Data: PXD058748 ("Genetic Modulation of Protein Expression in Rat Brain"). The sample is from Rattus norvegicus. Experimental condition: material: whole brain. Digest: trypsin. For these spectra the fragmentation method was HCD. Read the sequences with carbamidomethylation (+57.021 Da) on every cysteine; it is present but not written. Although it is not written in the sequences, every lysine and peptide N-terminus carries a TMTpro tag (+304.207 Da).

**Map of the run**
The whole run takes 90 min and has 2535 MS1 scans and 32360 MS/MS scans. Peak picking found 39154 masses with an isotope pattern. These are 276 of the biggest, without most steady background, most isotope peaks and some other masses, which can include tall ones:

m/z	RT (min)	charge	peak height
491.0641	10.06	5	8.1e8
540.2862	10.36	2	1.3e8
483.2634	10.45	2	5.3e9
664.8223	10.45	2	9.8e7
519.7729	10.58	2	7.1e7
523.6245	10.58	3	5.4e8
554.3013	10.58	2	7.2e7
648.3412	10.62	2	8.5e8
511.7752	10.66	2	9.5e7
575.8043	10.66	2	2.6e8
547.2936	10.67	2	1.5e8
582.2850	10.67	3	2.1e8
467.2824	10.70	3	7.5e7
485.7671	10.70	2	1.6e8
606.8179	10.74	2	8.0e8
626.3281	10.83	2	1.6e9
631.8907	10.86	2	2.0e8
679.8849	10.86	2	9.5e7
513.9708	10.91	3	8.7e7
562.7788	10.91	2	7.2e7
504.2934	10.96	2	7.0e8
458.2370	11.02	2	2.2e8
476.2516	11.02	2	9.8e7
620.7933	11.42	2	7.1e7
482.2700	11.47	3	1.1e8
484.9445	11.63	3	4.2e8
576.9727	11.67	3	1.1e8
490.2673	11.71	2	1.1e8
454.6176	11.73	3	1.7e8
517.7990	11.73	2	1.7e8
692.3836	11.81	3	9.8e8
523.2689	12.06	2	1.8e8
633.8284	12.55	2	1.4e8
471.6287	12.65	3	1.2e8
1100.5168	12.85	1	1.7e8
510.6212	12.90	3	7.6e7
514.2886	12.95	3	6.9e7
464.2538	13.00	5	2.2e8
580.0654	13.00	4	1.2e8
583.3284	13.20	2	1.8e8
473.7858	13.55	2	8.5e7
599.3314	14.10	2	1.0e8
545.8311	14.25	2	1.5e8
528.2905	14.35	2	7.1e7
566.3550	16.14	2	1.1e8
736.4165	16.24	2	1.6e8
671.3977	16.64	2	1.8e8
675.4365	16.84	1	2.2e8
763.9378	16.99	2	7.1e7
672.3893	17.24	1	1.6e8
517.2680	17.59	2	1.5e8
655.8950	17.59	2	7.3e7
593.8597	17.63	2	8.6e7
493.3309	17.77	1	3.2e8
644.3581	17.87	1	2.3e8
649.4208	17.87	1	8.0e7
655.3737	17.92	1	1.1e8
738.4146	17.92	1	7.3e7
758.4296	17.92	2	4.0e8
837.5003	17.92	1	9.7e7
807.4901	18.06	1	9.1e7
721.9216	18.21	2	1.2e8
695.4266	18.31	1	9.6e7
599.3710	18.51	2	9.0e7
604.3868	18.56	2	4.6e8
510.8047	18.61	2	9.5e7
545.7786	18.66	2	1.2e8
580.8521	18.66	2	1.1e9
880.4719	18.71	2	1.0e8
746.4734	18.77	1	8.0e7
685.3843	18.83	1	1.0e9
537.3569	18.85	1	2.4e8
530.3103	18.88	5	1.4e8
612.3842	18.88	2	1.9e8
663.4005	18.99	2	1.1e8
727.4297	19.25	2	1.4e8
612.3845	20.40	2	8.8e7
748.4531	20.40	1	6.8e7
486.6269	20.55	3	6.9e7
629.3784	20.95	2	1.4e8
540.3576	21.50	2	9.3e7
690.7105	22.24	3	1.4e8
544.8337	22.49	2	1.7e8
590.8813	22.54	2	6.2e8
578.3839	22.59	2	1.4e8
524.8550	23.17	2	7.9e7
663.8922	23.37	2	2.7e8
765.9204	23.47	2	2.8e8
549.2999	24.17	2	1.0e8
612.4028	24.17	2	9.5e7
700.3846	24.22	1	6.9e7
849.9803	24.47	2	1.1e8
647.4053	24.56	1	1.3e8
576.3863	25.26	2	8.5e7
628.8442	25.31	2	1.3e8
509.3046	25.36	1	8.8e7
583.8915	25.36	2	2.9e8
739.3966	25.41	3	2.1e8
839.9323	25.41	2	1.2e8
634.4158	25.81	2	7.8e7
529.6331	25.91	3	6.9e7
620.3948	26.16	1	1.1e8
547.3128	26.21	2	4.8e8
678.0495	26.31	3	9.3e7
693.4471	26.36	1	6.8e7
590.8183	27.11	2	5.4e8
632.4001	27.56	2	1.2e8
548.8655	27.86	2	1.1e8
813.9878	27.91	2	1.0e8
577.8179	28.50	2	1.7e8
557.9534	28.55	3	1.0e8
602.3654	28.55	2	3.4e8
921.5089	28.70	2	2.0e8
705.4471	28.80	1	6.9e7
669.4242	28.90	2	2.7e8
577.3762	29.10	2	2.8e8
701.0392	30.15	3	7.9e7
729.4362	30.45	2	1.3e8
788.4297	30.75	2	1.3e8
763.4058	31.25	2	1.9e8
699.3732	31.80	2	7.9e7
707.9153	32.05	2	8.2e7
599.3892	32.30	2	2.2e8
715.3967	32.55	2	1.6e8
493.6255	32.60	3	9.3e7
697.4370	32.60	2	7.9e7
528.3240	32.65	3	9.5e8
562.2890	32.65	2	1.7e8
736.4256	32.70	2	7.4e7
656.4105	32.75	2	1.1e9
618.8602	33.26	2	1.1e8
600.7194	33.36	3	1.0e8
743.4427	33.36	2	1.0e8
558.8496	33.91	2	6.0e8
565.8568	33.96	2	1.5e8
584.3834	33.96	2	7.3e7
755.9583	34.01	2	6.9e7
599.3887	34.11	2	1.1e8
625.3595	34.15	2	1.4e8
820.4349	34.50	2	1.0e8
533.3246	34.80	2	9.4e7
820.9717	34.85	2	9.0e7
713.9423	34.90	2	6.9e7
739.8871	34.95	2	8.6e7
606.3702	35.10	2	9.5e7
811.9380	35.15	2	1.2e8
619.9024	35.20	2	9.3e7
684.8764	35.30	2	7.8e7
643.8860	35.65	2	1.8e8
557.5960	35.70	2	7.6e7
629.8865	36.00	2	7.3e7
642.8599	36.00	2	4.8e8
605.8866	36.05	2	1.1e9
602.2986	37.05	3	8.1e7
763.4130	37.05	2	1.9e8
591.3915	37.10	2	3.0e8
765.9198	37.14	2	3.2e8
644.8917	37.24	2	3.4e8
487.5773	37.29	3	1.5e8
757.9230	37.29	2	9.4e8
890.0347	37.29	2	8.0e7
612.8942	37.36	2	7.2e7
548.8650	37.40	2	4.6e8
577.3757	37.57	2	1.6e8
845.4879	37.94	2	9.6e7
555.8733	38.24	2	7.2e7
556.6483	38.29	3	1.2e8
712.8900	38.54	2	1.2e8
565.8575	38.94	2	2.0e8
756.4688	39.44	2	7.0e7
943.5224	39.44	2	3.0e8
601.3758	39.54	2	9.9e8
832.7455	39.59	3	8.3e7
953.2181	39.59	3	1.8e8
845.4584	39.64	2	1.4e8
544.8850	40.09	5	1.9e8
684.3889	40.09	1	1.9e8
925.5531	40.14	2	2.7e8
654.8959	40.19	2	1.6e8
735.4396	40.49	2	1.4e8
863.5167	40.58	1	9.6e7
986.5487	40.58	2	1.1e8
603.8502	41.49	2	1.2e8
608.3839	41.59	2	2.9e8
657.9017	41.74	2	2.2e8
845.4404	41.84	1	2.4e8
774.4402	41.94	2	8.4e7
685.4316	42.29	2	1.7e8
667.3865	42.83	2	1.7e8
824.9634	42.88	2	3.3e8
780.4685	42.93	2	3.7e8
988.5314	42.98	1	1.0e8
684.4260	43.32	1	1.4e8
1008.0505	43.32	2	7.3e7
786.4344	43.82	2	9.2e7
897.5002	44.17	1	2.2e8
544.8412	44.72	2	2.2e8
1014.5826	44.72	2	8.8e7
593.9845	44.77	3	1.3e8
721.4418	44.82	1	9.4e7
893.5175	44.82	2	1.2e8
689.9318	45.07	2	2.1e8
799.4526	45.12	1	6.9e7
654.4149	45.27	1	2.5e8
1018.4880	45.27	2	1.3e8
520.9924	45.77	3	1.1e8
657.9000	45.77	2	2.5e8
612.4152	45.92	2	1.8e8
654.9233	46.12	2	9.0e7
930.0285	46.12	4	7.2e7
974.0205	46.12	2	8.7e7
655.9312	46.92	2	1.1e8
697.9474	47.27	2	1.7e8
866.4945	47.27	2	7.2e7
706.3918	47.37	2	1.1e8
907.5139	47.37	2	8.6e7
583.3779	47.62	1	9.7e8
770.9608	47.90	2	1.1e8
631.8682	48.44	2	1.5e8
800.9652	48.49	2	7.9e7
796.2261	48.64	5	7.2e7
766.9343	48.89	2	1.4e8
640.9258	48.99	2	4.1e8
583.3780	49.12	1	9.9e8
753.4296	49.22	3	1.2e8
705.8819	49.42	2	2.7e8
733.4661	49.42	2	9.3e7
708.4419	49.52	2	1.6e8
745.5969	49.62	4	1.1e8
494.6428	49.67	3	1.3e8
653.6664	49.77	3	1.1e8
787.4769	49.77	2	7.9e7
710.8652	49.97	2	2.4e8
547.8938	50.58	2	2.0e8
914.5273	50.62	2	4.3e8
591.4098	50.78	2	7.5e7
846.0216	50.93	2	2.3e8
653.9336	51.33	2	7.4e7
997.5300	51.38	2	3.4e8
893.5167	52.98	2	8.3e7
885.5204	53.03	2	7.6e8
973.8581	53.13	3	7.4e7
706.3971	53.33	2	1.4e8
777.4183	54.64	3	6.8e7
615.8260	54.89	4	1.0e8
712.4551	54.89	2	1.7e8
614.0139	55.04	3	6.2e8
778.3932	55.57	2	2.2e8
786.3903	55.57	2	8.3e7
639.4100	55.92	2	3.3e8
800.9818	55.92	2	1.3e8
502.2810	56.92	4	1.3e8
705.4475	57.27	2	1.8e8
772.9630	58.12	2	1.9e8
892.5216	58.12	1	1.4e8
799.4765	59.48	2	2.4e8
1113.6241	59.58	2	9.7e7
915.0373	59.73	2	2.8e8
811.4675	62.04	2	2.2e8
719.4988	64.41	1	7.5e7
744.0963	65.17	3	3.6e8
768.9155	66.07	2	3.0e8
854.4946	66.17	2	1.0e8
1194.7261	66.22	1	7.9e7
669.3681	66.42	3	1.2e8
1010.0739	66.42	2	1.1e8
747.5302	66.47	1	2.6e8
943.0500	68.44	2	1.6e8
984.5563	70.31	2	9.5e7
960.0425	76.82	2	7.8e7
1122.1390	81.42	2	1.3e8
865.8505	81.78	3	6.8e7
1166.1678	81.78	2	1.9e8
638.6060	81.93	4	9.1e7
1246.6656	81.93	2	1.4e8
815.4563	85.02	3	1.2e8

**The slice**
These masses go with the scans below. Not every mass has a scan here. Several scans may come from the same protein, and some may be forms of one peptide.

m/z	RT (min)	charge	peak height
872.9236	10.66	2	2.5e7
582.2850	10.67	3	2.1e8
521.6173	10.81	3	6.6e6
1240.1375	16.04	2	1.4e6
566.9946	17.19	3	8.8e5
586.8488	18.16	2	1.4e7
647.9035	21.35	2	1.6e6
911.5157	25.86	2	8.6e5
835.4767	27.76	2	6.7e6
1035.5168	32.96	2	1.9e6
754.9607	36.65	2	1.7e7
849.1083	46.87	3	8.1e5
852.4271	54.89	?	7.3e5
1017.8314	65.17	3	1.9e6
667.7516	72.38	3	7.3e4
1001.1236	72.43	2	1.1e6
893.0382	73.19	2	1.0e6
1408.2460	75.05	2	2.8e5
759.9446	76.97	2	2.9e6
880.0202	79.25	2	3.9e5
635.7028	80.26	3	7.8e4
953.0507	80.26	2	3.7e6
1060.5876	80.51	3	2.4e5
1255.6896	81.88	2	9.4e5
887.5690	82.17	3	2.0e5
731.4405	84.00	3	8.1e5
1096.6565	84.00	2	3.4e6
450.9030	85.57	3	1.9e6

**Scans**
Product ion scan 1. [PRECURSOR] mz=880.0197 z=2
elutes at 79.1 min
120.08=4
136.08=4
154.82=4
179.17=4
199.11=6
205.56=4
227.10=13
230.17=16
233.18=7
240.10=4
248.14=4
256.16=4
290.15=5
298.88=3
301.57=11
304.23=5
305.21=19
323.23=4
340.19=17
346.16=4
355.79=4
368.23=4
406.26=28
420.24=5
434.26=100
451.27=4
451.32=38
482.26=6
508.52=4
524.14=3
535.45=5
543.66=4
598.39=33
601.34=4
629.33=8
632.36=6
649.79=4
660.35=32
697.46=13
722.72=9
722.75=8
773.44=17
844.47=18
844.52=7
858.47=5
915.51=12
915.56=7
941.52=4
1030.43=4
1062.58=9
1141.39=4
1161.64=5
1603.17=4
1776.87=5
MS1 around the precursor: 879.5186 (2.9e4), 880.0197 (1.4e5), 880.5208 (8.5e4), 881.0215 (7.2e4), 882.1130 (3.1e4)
Rank 1: EPELAAFVFK
Match probability: 99%
Source protein: TIAM Rac1 associated GEF 1 (Tiam1, A0ABK0LCY7)
Peak assignments:
120.08  imm(F)
199.11  int. PE-CO
227.10  int. PE
256.16  int. LAA
290.15  int. AAF
305.21  whole tag
340.19  int. PEL
406.26  a1+
434.26  b1+
451.32  y1+
482.26  int. PELAA
598.39  y2+
629.33  int. PELAAF
632.36  a3+
660.35  b3+
697.46  y3+
773.44  b4+
844.47  b5+
844.52  y4+
915.51  b6+
915.56  y5+
1062.58  b7+
1161.64  b8+

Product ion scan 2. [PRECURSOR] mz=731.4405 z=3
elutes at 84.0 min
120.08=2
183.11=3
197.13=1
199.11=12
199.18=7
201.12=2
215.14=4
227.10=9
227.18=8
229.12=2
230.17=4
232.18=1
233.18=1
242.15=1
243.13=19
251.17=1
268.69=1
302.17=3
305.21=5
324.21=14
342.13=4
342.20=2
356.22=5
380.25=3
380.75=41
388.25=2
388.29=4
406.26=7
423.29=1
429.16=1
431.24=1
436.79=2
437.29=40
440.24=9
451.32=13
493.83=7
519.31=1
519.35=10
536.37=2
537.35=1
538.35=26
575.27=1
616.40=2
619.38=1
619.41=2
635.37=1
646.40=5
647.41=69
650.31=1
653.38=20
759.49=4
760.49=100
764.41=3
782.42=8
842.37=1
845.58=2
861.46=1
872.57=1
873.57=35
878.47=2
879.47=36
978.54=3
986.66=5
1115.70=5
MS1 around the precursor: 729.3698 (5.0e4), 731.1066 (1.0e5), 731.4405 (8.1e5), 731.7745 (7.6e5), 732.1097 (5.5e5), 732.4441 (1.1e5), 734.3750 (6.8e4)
Rank 1: TLQIILEVVPEDSK
Match probability: 99%
Source protein: Solute carrier family 7 member 11 (Slc7a11, A0ABK0LY33)
Peak assignments:
197.13  int. VP
199.11  int. PE-CO
199.18  int. II-CO
201.12  int. EV-CO
215.14  int. LE-CO
227.10  int. PE
227.18  int. II
229.12  int. EV
242.15  int. LQ
243.13  int. LE
305.21  whole tag
342.13  int. PED
342.20  int. LEV
356.22  int. ILE
406.26  b1+
429.16  int. PEDS
431.24  y5-H2O++
440.24  y5++
451.32  y1+
519.35  b2+
538.35  y2+
619.41  a3+
635.37  y3-H2O+
647.41  b3+
653.38  y3+
760.49  b4+
764.41  y4-H2O+
782.42  y4+
845.58  a5+
861.46  y5-H2O+
873.57  b5+
879.47  y5+
978.54  y6+
986.66  b6+
1115.70  b7+

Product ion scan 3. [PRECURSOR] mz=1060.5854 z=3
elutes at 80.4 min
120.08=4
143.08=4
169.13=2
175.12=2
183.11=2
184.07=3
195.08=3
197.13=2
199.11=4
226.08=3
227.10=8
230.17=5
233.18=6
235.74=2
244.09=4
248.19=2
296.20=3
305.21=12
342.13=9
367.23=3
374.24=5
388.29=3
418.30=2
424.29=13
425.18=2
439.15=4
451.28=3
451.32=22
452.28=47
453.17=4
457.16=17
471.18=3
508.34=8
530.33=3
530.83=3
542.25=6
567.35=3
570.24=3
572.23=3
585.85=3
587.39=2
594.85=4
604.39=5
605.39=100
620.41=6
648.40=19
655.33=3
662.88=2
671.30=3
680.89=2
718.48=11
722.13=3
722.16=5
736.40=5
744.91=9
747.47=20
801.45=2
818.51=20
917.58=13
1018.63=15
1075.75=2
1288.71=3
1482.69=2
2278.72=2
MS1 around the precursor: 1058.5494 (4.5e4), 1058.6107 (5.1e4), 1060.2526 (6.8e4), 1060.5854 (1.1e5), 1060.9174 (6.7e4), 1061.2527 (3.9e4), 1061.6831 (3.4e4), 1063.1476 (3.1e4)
Rank 1: FPVVAVM[Oxidation]STGNELLNPEDDLLPGK
Match probability: 90%
Source protein: Gephyrin (Gphn, Q03555)
Peak assignments:
120.08  imm(F)
169.13  int. PV-CO
197.13  int. PV
199.11  int. PE-CO
226.08  int. NE-H2O
227.10  int. PE
244.09  int. NE
296.20  int. PVV
305.21  whole tag
342.13  int. PED
367.23  int. PVVA
424.29  a1+
451.32  y1+
452.28  b1+
457.16  int. PEDD
508.34  y2+
570.24  int. PEDDL
587.39  y3-H2O+
605.39  y3+
620.41  a3+
648.40  b3+
718.48  y4+
747.47  b4+
818.51  b5+
917.58  b6+

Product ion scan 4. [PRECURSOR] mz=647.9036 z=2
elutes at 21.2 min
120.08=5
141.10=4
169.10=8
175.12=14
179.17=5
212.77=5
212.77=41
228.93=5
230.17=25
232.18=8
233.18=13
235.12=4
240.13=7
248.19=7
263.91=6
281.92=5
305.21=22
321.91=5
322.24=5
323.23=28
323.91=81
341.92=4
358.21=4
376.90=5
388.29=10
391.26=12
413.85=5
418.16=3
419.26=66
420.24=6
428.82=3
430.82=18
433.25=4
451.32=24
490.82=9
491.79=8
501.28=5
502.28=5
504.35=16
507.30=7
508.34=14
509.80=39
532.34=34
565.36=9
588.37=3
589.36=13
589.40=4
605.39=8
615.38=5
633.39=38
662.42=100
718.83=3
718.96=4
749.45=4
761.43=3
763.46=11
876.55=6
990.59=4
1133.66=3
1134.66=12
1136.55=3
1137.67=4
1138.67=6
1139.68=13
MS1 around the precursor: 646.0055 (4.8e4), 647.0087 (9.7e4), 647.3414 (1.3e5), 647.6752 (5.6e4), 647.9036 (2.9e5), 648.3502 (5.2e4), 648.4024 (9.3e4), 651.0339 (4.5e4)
Rank 1: NLTPGGK
Match probability: 99%
Source protein: Adhesion G protein-coupled receptor L3 (Adgrl3, Q9Z173)
Peak assignments:
305.21  whole tag
391.26  a1+
419.26  b1+
451.32  y1+
504.35  a2+
508.34  y2+
532.34  b2+
565.36  y3+
605.39  a3+
615.38  b3-H2O+
633.39  b3+
662.42  y4+
763.46  y5+
876.55  y6+

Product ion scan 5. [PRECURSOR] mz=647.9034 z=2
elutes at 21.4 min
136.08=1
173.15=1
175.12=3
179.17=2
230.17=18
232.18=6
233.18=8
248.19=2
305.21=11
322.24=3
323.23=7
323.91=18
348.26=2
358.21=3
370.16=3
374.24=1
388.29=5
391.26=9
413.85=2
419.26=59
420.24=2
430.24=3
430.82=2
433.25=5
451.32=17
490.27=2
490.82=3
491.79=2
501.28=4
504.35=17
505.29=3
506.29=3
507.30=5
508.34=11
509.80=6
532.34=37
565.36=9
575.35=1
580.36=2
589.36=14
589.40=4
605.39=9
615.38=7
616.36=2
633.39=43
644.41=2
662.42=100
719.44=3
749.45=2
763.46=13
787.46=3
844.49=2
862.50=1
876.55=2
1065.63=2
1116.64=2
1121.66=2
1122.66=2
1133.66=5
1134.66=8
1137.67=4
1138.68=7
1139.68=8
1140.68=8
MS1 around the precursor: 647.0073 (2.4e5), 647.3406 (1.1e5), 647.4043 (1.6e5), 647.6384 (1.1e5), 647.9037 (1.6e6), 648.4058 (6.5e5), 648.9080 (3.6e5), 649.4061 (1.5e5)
Same precursor as scan 4 and at about the same time. Shared peaks include scan 4's b2+, b3+, y1+, y2+, y3+, y4+, y5+ and y6+.
Rank 1: NLTPGGK
Match probability: 99%
Source protein: Adhesion G protein-coupled receptor L3 (Adgrl3, Q9Z173)
Peak assignments:
305.21  whole tag
391.26  a1+
419.26  b1+
451.32  y1+
504.35  a2+
508.34  y2+
532.34  b2+
565.36  y3+
605.39  a3+
615.38  b3-H2O+
616.36  b3-NH3+
633.39  b3+
644.41  y4-H2O+
662.42  y4+
763.46  y5+
787.46  b5+
844.49  b6+
876.55  y6+

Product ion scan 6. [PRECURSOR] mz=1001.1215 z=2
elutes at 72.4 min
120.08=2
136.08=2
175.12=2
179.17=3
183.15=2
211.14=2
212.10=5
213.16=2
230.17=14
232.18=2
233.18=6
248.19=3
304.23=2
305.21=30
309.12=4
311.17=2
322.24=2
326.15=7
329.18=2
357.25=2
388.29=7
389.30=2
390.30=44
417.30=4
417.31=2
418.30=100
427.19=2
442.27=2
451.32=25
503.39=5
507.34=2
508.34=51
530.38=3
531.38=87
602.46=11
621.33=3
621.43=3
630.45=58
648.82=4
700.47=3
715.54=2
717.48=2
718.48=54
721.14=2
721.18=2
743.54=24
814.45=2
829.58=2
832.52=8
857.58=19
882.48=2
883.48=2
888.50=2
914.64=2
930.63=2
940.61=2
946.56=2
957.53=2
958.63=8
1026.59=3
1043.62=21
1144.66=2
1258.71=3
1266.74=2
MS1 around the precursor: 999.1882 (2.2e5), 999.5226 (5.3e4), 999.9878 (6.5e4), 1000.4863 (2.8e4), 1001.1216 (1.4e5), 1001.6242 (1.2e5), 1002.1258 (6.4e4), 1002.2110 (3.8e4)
Rank 1: ILVLNTPNNPLGK
Match probability: 99%
Source protein: Kynurenine--oxoglutarate transaminase 1 (Kyat1, Q08415)
Peak assignments:
183.15  int. PL-CO
211.14  int. PL
212.10  int. PN
213.16  int. LV
305.21  whole tag
311.17  int. LNT-H2O
326.15  int. PNN
329.18  int. LNT
390.30  a1+
418.30  b1+
427.19  int. NTPN
451.32  y1+
503.39  a2+
508.34  y2+
531.38  b2+
602.46  a3+
621.43  y3+
630.45  b3+
700.47  y4-H2O+
715.54  a4+
718.48  y4+
743.54  b4+
829.58  a5+
832.52  y5+
857.58  b5+
930.63  a6+
940.61  b6-H2O+
946.56  y6+
958.63  b6+
1026.59  y7-NH3+
1043.62  y7+
1144.66  y8+
1258.71  y9+
1266.74  b9-NH3+

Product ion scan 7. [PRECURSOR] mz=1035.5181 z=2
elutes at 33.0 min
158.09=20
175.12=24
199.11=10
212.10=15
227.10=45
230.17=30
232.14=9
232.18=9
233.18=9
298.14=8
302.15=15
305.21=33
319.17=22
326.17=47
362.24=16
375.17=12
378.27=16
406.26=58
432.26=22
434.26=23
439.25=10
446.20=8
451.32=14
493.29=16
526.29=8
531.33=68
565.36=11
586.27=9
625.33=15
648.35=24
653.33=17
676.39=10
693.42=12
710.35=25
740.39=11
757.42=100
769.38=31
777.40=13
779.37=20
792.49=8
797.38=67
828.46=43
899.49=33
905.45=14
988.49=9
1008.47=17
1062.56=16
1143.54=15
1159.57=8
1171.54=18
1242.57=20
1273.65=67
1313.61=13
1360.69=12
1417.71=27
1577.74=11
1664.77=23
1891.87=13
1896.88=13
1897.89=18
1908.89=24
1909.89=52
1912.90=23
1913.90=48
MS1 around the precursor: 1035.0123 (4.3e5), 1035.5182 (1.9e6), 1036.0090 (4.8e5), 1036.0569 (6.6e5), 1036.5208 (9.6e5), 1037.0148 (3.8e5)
Rank 1: TSCGSPNYAAPEVISGR
Match probability: 99%
Source protein: 5'-AMP-activated protein kinase catalytic subunit alpha-2 (Prkaa2, Q09137) (or a close relative)
Peak assignments:
158.09  y1-NH3+
175.12  y1+
199.11  int. PE-CO
212.10  int. PN
227.10  int. PE
232.14  y2+
298.14  int. APE
302.15  y3-NH3+
305.21  whole tag
319.17  y3+
326.17  int. PEV
375.17  int. PNY
378.27  a1+
406.26  b1+
432.26  y4+
439.25  int. PEVI
446.20  int. PNYA
493.29  b2+
526.29  int. PEVIS
531.33  y5+
625.33  a3+
653.33  b3+
710.35  b4+
740.39  y7-NH3+
757.42  y7+
769.38  a5+
779.37  b5-H2O+
797.38  b5+
828.46  y8+
899.49  y9+
1008.47  b7+
1062.56  y10+
1143.54  a8+
1159.57  y11-NH3+
1171.54  b8+
1242.57  b9+
1273.65  y12+
1313.61  b10+
1360.69  y13+
1417.71  y14+
1577.74  y15+
1664.77  y16+
Likely also present: EVDEQM[Oxidation]LNVQNK, charge 2, m/z 1036.05; its peaks: y1+ 451.32, y2+ 565.36, b3+ 648.35, y3+ 693.42, b4+ 777.40, y4+ 792.49, b5+ 905.45

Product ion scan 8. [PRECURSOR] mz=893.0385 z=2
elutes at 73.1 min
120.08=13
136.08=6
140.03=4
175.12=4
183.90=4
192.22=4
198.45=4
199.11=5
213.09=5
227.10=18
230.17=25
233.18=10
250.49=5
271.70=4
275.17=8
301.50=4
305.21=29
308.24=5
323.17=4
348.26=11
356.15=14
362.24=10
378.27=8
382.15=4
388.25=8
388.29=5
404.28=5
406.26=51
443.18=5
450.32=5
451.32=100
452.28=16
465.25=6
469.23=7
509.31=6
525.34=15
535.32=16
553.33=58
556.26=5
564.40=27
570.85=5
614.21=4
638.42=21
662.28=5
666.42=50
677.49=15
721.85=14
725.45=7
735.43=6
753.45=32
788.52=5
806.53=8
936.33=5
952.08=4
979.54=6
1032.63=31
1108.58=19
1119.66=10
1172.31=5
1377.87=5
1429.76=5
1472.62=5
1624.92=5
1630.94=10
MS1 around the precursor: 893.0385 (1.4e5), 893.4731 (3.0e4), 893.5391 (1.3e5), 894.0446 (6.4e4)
Rank 1: TFISPEELIK
Match probability: 99%
Source protein: CRK SH3-binding GNRP (Rapgef1, F1M8L9)
Peak assignments:
120.08  imm(F)
199.11  int. PE-CO
227.10  int. PE
305.21  whole tag
356.15  int. PEE
378.27  a1+
406.26  b1+
443.18  int. SPEE
451.32  y1+
469.23  int. PEEL
525.34  a2+
535.32  b2-H2O+
553.33  b2+
564.40  y2+
638.42  a3+
666.42  b3+
677.49  y3+
725.45  a4+
735.43  b4-H2O+
753.45  b4+
788.52  y4-H2O+
806.53  y4+
979.54  b6+
1032.63  y6+
1108.58  b7+
1119.66  y7+

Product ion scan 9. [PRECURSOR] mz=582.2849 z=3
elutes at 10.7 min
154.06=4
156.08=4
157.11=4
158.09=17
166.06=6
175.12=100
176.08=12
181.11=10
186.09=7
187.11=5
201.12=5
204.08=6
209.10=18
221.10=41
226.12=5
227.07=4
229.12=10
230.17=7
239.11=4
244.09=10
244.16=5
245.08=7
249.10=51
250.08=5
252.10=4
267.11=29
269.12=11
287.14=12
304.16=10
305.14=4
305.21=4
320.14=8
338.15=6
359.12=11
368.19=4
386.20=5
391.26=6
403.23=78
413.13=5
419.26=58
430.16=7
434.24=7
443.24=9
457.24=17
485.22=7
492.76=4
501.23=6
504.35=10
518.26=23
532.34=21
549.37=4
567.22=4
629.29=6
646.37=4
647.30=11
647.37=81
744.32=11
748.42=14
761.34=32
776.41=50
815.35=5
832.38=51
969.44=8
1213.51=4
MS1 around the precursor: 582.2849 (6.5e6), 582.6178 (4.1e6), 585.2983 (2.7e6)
Rank 1: NIDEHANEDVER
Match probability: 99%
Source protein: small monomeric GTPase (Rab10, M0R717)
Peak assignments:
157.11  y1-H2O+
158.09  y1-NH3+
175.12  y1+
181.11  int. HA-CO
186.09  int. AN
201.12  int. ID-CO
209.10  int. HA
227.07  int. DE-H2O
229.12  int. ID
239.11  int. EH-CO
244.09  int. NE
245.08  int. DE
249.10  int. EH-H2O
267.11  int. EH
287.14  y2-NH3+
304.16  y2+
305.21  whole tag
320.14  int. EHA-H2O
338.15  int. EHA
359.12  int. NED
386.20  y3-NH3+
391.26  a1+
403.23  y3+
419.26  b1+
430.16  int. ANED
457.24  b5++
485.22  y8++
492.76  b6++
501.23  y4-NH3+
504.35  a2+
518.26  y4+
532.34  b2+
629.29  y5-H2O+
647.30  y5+
647.37  b3+
744.32  y6-NH3+
748.42  a4+
761.34  y6+
776.41  b4+
815.35  y7-NH3+
832.38  y7+
969.44  y8+
1213.51  y10+

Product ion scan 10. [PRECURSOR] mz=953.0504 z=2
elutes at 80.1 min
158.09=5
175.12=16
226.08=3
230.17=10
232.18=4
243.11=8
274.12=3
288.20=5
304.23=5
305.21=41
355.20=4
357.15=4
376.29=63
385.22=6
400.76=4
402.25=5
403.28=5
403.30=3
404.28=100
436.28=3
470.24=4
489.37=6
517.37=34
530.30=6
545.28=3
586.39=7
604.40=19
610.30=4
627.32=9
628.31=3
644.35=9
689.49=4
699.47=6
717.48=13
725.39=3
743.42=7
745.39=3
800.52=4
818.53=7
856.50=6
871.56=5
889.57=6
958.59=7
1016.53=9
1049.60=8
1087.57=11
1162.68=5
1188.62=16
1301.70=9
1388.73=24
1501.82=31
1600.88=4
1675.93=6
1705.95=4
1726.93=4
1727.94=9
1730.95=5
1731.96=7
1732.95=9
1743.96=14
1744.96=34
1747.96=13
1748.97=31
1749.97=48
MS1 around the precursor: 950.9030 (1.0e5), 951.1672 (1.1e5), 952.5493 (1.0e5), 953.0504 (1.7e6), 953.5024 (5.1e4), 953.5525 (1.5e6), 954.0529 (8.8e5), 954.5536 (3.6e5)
Rank 1: VISLTACLVNQNLR
Match probability: 99%
Source protein: Thy-1 membrane glycoprotein (Thy1, P01830)
Peak assignments:
158.09  y1-NH3+
175.12  y1+
243.11  int. NQ
274.12  int. CL
288.20  y2+
305.21  whole tag
357.15  int. NQN
376.29  a1+
385.22  y3-NH3+
402.25  y3+
404.28  b1+
470.24  int. NQNL
489.37  a2+
517.37  b2+
530.30  y4+
586.39  b3-H2O+
604.40  b3+
627.32  y5-NH3+
644.35  y5+
689.49  a4+
699.47  b4-H2O+
717.48  b4+
743.42  y6+
800.52  b5-H2O+
818.53  b5+
856.50  y7+
871.56  b6-H2O+
889.57  b6+
1016.53  y8+
1049.60  b7+
1087.57  y9+
1162.68  b8+
1188.62  y10+
1301.70  y11+
1388.73  y12+
1501.82  y13+
1600.88  b12-NH3+

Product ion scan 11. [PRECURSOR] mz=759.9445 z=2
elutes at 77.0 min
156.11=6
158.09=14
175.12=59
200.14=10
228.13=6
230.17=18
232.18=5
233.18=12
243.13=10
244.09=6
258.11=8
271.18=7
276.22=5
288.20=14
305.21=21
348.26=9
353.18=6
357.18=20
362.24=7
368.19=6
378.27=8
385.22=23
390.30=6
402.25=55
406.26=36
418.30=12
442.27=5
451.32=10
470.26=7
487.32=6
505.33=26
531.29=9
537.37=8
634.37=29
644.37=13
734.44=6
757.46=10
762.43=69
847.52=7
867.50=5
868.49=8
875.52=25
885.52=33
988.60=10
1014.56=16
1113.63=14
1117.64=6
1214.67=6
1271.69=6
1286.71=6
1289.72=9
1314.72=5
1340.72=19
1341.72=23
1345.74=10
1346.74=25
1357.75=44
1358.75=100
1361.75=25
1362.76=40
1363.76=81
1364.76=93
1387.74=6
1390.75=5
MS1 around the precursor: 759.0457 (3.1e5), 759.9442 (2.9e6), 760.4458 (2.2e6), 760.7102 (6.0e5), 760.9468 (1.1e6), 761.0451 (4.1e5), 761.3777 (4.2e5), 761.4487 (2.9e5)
Rank 1: ELSQLLNEIR
Match probability: 70%
Alternatives: ELSQLLENIR (prob. 25%)
These differ by one swap of neighbours.
Source protein: RCG34143 (Krt222, A6HIX3), if the peptide is right
Peak assignments for the first candidate:
158.09  y1-NH3+
175.12  y1+
271.18  y2-NH3+
288.20  y2+
305.21  whole tag
357.18  int. LNE
406.26  a1+
442.27  int. LSQL
470.26  int. LLNE
531.29  y4+
634.37  b3+
644.37  y5+
734.44  a4+
757.46  y6+
762.43  b4+
847.52  a5+
867.50  y7-H2O+
868.49  y7-NH3+
875.52  b5+
885.52  y7+
988.60  b6+

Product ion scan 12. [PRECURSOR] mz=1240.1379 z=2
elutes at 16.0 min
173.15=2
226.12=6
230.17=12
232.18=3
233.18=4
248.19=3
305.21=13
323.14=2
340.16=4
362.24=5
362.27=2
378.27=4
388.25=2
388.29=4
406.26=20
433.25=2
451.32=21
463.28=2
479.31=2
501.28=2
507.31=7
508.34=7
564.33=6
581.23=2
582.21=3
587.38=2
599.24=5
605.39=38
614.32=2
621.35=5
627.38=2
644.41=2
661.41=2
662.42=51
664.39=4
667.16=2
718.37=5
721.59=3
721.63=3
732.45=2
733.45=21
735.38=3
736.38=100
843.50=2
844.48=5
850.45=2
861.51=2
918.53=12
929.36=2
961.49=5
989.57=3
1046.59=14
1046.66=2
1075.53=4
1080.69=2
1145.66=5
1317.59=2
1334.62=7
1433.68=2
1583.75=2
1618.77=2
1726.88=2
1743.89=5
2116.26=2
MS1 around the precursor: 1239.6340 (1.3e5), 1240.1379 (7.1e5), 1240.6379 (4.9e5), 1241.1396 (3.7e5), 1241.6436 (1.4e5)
Rank 1: TTGGDPQNSGDVGAGQAGPGK
Match probability: 99%
Source protein: CRACD like (Cracdl, A0A8I6AQQ3)
Peak assignments:
226.12  int. PQ
305.21  whole tag
340.16  int. PQN
378.27  a1+
406.26  b1+
451.32  y1+
479.31  a2+
507.31  b2+
508.34  y2+
564.33  b3+
587.38  y3-H2O+
599.24  int. PQNSGD
605.39  y3+
621.35  b4+
644.41  y4-H2O+
662.42  y4+
718.37  b5-H2O+
733.45  y5+
736.38  b5+
844.48  y6-NH3+
861.51  y6+
918.53  y7+
961.49  b7+
989.57  y8+
1046.59  y9+
1075.53  b8+
1145.66  y10+
1317.59  b11-NH3+
1334.62  b11+
1433.68  b12+
1618.77  b15+
1726.88  y16-NH3+
1743.89  y16+

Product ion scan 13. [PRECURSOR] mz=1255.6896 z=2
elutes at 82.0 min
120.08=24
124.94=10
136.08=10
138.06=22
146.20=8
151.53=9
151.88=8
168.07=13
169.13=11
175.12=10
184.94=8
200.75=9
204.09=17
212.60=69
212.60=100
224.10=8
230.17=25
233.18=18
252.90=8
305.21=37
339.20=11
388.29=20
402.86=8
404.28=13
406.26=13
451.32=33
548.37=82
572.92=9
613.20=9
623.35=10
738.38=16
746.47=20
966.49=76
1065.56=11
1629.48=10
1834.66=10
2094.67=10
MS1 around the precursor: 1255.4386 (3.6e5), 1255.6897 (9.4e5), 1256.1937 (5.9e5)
Rank 1: TNMSLDVPLQVDFPTPK
Match probability: 85%
Alternatives: none of these (prob. 15%)
Source protein: Amyloid beta precursor protein binding family B member 2 (Apbb2, A0A8I6A9I8)
Peak assignments:
120.08  imm(F)
305.21  whole tag
339.20  int. PLQ
406.26  b1+
451.32  y1+
548.37  y2+
623.35  a3+
738.38  b4+
746.47  y4+
966.49  b6+
1065.56  b7+

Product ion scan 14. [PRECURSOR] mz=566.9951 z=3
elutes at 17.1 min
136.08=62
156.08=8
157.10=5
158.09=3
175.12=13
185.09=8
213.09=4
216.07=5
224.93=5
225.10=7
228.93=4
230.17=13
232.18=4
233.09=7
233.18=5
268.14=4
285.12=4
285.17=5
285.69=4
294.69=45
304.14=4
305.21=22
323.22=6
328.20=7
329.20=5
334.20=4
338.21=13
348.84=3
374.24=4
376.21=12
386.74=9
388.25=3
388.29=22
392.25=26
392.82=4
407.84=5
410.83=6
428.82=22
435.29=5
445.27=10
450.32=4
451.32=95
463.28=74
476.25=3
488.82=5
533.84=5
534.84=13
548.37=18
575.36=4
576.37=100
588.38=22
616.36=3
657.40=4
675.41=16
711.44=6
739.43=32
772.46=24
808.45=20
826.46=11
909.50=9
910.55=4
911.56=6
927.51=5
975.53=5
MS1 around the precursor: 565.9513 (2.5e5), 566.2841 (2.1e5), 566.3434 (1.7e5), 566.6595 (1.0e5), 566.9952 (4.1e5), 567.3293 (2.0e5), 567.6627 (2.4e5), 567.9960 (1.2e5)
Rank 1: SAIYSTPSHK
Match probability: 99%
Source protein: Solute carrier family 39 member 10 (Slc39a10, D4A517)
Peak assignments:
136.08  imm(Y)
157.10  int. PS-CO
185.09  int. PS
225.10  int. SH
294.69  y2++
305.21  whole tag
329.20  y3-H2O++
338.21  y3++
386.74  y4++
392.25  b1+
435.29  a2+
445.27  b2-H2O+
451.32  y1+
463.28  b2+
548.37  a3+
576.37  b3+
588.38  y2+
657.40  y3-H2O+
675.41  y3+
711.44  a4+
739.43  b4+
772.46  y4+
808.45  b5-H2O+
826.46  b5+
909.50  b6-H2O+
927.51  b6+

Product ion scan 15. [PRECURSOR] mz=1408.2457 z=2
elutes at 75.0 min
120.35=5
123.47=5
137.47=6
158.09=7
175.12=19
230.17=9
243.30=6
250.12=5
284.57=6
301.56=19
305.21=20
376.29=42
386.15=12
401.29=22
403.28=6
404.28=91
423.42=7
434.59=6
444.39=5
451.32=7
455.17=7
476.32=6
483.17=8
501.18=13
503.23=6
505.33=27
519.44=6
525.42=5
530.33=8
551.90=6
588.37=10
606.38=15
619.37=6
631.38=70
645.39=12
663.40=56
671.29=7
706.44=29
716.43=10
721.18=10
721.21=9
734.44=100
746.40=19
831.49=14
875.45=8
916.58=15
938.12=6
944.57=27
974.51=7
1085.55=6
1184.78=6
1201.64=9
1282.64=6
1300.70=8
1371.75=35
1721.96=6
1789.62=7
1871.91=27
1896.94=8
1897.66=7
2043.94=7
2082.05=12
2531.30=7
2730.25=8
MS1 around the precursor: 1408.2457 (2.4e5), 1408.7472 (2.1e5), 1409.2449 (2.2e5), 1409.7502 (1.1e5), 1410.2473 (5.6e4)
Rank 1: VTTGAPIPCGADAVVQVEDTELIR
Match probability: 99%
Source protein: Gephyrin (Gphn, Q03555)
Peak assignments:
158.09  y1-NH3+
175.12  y1+
305.21  whole tag
376.29  a1+
386.15  int. PCGA
401.29  y3+
404.28  b1+
501.18  int. PCGAD
505.33  b2+
530.33  y4+
588.37  b3-H2O+
606.38  b3+
631.38  y5+
645.39  b4-H2O+
663.40  b4+
706.44  a5+
716.43  b5-H2O+
734.44  b5+
746.40  y6+
831.49  b6+
875.45  y7+
916.58  a7+
944.57  b7+
974.51  y8+
1085.55  y9-NH3+
1300.70  y11+
1371.75  y12+
1871.91  y17+
2082.05  y19+

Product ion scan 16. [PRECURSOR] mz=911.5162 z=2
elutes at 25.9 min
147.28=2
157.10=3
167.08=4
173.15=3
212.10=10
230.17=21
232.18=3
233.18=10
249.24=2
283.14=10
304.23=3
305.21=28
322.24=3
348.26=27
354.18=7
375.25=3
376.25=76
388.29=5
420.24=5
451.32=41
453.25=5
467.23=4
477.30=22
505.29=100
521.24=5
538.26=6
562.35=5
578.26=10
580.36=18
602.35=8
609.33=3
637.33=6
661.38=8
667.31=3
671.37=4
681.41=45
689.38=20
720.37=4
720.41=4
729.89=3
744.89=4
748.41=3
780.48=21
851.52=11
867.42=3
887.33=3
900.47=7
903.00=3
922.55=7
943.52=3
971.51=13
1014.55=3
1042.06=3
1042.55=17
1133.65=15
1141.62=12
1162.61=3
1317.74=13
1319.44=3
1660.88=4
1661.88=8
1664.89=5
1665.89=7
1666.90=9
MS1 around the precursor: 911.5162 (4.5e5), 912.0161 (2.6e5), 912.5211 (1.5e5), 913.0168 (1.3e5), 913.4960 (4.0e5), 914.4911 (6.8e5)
Rank 1: AEPSPNAAVTEK
Match probability: 99%
Source protein: Membrane-bound glycerophospholipid O-acyltransferase 2 (Mboat2, Q3T1J2)
Peak assignments:
212.10  int. PN
283.14  int. PNA
305.21  whole tag
348.26  a1+
354.18  int. PNAA
376.25  b1+
451.32  y1+
453.25  int. PNAAV
467.23  int. PSPNA
477.30  a2+
505.29  b2+
538.26  int. PSPNAA
562.35  y2-H2O+
580.36  y2+
602.35  b3+
661.38  a4+
671.37  b4-H2O+
681.41  y3+
689.38  b4+
780.48  y4+
851.52  y5+
900.47  b6+
903.00  prec-NH3++
922.55  y6+
943.52  a7+
971.51  b7+
1014.55  a8+
1042.55  b8+
1133.65  y8+
1141.62  b9+
1317.74  y10+

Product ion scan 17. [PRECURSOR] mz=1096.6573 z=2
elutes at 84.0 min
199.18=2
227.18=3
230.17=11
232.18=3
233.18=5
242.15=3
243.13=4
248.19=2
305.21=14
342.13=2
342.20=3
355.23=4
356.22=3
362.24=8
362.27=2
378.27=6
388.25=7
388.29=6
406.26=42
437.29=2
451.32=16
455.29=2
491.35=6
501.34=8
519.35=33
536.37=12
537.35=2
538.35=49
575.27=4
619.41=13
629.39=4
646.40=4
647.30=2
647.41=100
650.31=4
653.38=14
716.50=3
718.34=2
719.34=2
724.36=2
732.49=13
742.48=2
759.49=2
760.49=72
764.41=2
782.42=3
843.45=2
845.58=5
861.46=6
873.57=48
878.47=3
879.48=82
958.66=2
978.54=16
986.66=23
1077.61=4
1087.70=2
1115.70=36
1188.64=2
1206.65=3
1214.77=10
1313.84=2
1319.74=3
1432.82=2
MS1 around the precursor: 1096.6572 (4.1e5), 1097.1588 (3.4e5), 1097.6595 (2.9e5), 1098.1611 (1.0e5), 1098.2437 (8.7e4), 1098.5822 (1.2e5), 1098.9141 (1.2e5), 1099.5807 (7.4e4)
Same neutral mass as scan 2, at another charge and at about the same time. Shared peaks include that scan's b6+, b7+, y1+, y2+, y3+, y4+, y5+ and y6+.
Rank 1: TLQIILEVVPEDSK
Match probability: 99%
Source protein: Solute carrier family 7 member 11 (Slc7a11, A0ABK0LY33)
Peak assignments:
199.18  int. II-CO
227.18  int. II
242.15  int. LQ
243.13  int. LE
305.21  whole tag
342.13  int. PED
342.20  int. LEV
355.23  int. LQI
356.22  int. ILE
378.27  a1+
406.26  b1+
451.32  y1+
455.29  int. ILEV
491.35  a2+
501.34  b2-H2O+
519.35  b2+
538.35  y2+
619.41  a3+
629.39  b3-H2O+
647.41  b3+
653.38  y3+
732.49  a4+
742.48  b4-H2O+
760.49  b4+
764.41  y4-H2O+
782.42  y4+
845.58  a5+
861.46  y5-H2O+
873.57  b5+
879.48  y5+
958.66  a6+
978.54  y6+
986.66  b6+
1077.61  y7+
1087.70  a7+
1115.70  b7+
1188.64  y8-H2O+
1206.65  y8+
1214.77  b8+
1313.84  b9+
1319.74  y9+
1432.82  y10+

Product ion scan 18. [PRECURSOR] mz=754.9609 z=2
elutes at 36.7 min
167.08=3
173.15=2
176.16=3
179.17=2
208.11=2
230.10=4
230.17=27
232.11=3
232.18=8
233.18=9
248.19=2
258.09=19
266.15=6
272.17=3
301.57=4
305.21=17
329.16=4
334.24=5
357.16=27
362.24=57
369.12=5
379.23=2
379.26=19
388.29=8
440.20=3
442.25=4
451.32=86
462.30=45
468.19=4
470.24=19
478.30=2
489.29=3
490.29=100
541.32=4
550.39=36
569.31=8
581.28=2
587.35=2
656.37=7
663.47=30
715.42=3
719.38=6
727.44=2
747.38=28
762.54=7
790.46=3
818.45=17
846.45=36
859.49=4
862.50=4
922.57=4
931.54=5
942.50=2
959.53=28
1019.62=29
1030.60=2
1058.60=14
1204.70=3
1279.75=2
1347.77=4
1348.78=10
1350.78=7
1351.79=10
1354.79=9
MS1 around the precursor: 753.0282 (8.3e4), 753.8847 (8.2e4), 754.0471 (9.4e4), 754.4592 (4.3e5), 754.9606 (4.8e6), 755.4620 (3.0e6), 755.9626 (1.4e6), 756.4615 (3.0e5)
Rank 1: GQPCVLVK
Match probability: 99%
Source protein: Sodium/potassium-transporting ATPase subunit beta-3 (Atp1b3, Q63377)
Peak assignments:
230.10  int. PC-CO
258.09  int. PC
305.21  whole tag
334.24  a1+
357.16  int. PCV
362.24  b1+
451.32  y1+
462.30  a2+
470.24  int. PCVL
490.29  b2+
550.39  y2+
569.31  int. PCVLV
587.35  b3+
663.47  y3+
719.38  a4+
747.38  b4+
762.54  y4+
818.45  a5+
846.45  b5+
922.57  y5+
931.54  a6+
942.50  b6-NH3+
959.53  b6+
1019.62  y6+
1030.60  a7+
1058.60  b7+

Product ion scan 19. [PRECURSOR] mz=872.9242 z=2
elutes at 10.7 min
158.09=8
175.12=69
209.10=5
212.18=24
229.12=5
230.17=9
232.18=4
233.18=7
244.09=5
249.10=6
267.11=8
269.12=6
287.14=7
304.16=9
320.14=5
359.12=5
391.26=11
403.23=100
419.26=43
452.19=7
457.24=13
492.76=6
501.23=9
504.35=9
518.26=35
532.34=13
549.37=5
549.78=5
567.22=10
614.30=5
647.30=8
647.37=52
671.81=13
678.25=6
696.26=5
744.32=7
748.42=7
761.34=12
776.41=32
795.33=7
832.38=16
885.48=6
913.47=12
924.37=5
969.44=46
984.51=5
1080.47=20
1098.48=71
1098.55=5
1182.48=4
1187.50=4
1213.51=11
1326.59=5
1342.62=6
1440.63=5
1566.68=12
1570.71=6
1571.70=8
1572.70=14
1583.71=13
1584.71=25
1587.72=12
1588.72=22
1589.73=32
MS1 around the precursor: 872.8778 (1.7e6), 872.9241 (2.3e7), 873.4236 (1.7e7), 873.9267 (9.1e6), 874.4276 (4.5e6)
Same neutral mass as scan 9, at another charge and at about the same time. The peaks in common include scan 9's y2+, y3+, y4+, y5+, y6+, y7+, y8+ and y10+.
Rank 1: NIDEHANEDVER
Match probability: 99%
Source protein: small monomeric GTPase (Rab10, M0R717)
Peak assignments:
158.09  y1-NH3+
175.12  y1+
209.10  int. HA
229.12  int. ID
244.09  int. NE
249.10  int. EH-H2O
267.11  int. EH
287.14  y2-NH3+
304.16  y2+
359.12  int. NED
391.26  a1+
403.23  y3+
419.26  b1+
452.19  int. EHAN
492.76  b6++
501.23  y4-NH3+
504.35  a2+
518.26  y4+
532.34  b2+
549.78  b7++
614.30  b8++
647.30  y5+
647.37  b3+
671.81  b9++
744.32  y6-NH3+
748.42  a4+
761.34  y6+
776.41  b4+
832.38  y7+
885.48  a5+
913.47  b5+
969.44  y8+
984.51  b6+
1080.47  y9-H2O+
1098.48  y9+
1098.55  b7+
1213.51  y10+
1326.59  y11+
1342.62  b9+

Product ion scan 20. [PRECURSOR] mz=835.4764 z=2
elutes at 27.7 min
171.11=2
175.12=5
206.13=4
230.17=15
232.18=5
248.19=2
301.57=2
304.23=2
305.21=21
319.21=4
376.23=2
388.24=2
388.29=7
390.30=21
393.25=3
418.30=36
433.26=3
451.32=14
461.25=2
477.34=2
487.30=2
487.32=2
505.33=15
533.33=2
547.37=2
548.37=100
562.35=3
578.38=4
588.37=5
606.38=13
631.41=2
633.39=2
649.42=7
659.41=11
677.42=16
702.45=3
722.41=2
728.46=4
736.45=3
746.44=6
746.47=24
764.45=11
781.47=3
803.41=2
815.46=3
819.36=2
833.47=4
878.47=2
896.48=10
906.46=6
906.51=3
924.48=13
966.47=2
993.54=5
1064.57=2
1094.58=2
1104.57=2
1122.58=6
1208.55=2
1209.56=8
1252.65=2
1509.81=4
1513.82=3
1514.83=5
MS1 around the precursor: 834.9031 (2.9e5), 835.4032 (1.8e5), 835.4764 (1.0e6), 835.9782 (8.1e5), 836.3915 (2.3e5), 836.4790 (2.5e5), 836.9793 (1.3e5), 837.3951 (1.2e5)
Rank 1: LSTASCPTPK
Match probability: 99%
Source protein: Gephyrin (Gphn, Q03555)
Peak assignments:
305.21  whole tag
390.30  a1+
418.30  b1+
451.32  y1+
477.34  a2+
487.32  b2-H2O+
505.33  b2+
548.37  y2+
578.38  a3+
588.37  b3-H2O+
606.38  b3+
631.41  y3-H2O+
649.42  y3+
659.41  b4-H2O+
677.42  b4+
728.46  y4-H2O+
736.45  a5+
746.44  b5-H2O+
746.47  y4+
764.45  b5+
896.48  a6+
906.46  b6-H2O+
906.51  y5+
924.48  b6+
993.54  y6+
1064.57  y7+
1094.58  a8+
1104.57  b8-H2O+
1122.58  b8+
1252.65  y9+

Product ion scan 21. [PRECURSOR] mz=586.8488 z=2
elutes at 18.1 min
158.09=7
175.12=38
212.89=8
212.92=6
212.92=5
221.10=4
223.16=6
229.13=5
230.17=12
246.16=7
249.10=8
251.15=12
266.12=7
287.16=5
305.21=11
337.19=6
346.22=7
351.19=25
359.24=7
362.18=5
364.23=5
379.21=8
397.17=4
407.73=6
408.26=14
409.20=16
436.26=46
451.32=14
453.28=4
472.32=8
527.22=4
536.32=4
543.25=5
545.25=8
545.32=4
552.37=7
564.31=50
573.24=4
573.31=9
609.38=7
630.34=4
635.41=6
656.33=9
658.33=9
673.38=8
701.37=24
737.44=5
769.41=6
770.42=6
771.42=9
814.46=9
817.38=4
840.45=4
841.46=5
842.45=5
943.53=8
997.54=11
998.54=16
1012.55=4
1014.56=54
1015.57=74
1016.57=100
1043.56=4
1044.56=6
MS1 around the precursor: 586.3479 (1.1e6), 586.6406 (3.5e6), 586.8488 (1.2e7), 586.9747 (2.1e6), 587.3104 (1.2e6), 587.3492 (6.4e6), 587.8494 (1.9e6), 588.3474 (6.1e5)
Rank 1: MQHLIAR
Match probability: 99%
Source protein: Pyruvate kinase PKM (Pkm, P11980)
Peak assignments:
158.09  y1-NH3+
175.12  y1+
229.13  y2-NH3+
246.16  y2+
305.21  whole tag
359.24  y3+
364.23  int. HLI
379.21  int. QHL
407.73  b4++
408.26  a1+
436.26  b1+
472.32  y4+
536.32  a2+
564.31  b2+
609.38  y5+
673.38  a3+
701.37  b3+
737.44  y6+
814.46  b4+

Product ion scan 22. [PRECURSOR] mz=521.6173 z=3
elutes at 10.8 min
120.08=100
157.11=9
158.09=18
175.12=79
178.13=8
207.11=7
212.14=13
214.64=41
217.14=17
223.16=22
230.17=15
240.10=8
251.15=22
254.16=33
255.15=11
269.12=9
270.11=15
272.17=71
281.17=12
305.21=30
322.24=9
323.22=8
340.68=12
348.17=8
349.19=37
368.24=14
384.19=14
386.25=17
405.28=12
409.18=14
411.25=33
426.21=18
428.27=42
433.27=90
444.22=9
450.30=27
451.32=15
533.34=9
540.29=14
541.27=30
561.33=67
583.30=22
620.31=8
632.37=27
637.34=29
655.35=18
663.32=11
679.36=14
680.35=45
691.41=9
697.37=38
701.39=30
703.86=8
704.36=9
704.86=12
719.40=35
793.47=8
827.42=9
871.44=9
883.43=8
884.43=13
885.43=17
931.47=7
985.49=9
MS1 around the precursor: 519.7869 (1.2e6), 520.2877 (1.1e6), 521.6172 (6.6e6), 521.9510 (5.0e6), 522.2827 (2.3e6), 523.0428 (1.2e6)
Rank 1: QQASFPGDRPR
Match probability: 99%
Source protein: Isoform 2 of Neurofascin (Nfasc, P97685-2) (or a close relative)
Peak assignments:
120.08  imm(F)
157.11  y1-H2O+
158.09  y1-NH3+
175.12  y1+
214.64  y3++
254.16  y2-H2O+
255.15  y2-NH3+
270.11  int. PGD
272.17  y2+
305.21  whole tag
340.68  y6-NH3++
349.19  y6++
405.28  a1+
411.25  y3-NH3+
426.21  int. PGDR
428.27  y3+
433.27  b1+
533.34  a2+
561.33  b2+
583.30  y5-NH3+
632.37  b3+
679.36  y6-H2O+
680.35  y6-NH3+
691.41  a4+
697.37  y6+
701.39  b4-H2O+
719.40  b4+
827.42  y7-NH3+
931.47  y8+
985.49  y9-NH3+

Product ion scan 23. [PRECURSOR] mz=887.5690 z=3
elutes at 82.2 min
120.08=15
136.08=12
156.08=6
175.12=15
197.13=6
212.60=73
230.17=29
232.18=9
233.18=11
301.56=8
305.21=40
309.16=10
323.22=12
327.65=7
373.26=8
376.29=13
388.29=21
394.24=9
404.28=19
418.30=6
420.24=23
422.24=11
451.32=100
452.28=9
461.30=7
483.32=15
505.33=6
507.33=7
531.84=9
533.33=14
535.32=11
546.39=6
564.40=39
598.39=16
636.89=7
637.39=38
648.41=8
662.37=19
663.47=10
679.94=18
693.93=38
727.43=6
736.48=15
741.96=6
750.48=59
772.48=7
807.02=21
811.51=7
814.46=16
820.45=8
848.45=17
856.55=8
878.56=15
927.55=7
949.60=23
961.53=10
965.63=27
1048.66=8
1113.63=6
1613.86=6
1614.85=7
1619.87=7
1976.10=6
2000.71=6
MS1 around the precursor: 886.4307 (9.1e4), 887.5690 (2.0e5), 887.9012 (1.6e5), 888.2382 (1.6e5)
Rank 1: DLKPPNLLLVAGGTVLK
Match probability: 99%
Source protein: Mitogen-activated protein kinase kinase kinase 7 (Map3k7, P0C8E4)
Peak assignments:
305.21  whole tag
309.16  int. PPN
420.24  b1+
422.24  int. PPNL
451.32  y1+
483.32  b3++
505.33  a2+
531.84  b4++
533.33  b2+
535.32  int. PPNLL
546.39  y2-H2O+
564.40  y2+
637.39  b6++
648.41  int. PPNLLL
663.47  y3+
693.93  b7++
741.96  b8-NH3++
750.48  b8++
807.02  b9++
856.55  b10++
878.56  y6+
949.60  y7+
965.63  b3+
1048.66  y8+

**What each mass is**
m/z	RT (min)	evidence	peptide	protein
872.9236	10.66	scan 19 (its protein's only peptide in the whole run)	NIDEHANEDVER	Rab10 (rests on one peptide)
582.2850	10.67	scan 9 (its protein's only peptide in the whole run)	NIDEHANEDVER	Rab10 (rests on one peptide)
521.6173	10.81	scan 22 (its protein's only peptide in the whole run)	QQASFPGDRPR	Nfasc (or a close relative) (rests on one peptide)
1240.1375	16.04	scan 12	TTGGDPQNSGDVGAGQAGPGK	Cracdl
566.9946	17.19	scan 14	SAIYSTPSHK	Slc39a10
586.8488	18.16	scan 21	MQHLIAR	Pkm
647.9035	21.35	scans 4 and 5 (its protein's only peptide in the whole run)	NLTPGGK	Adgrl3 (rests on one peptide)
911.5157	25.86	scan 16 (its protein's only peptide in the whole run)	AEPSPNAAVTEK	Mboat2 (rests on one peptide)
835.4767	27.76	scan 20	LSTASCPTPK	Gphn
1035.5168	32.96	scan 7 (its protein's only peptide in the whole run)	TSCGSPNYAAPEVISGR	Prkaa2 (or a close relative) (rests on one peptide)
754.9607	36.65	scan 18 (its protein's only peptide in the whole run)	GQPCVLVK	Atp1b3 (rests on one peptide)
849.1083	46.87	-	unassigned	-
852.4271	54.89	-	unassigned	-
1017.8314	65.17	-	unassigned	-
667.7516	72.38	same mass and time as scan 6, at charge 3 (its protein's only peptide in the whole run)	ILVLNTPNNPLGK	Kyat1 (rests on one peptide)
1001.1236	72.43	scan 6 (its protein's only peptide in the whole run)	ILVLNTPNNPLGK	Kyat1 (rests on one peptide)
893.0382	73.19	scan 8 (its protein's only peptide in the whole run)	TFISPEELIK	Rapgef1 (rests on one peptide)
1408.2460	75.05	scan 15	VTTGAPIPCGADAVVQVEDTELIR	Gphn
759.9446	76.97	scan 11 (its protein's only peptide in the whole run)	ELSQLLNEIR (uncertain)	Krt222, if the peptide is right (rests on one peptide)
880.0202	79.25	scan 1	EPELAAFVFK	Tiam1
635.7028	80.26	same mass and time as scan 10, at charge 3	VISLTACLVNQNLR	Thy1
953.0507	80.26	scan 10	VISLTACLVNQNLR	Thy1
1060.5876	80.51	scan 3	FPVVAVM[Oxidation]STGNELLNPEDDLLPGK	Gphn
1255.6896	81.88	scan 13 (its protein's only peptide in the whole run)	TNMSLDVPLQVDFPTPK	Apbb2 (rests on one peptide)
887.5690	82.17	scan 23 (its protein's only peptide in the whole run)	DLKPPNLLLVAGGTVLK	Map3k7 (rests on one peptide)
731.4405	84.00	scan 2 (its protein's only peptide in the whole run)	TLQIILEVVPEDSK	Slc7a11 (rests on one peptide)
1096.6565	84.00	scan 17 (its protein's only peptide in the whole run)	TLQIILEVVPEDSK	Slc7a11 (rests on one peptide)
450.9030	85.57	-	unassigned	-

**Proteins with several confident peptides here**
- Scans 3, 15 and 20: 3 peptides of Gephyrin (Gphn, Q03555). These scans cover residues 292-301, 443-466 and 530-553 of its 768 residues.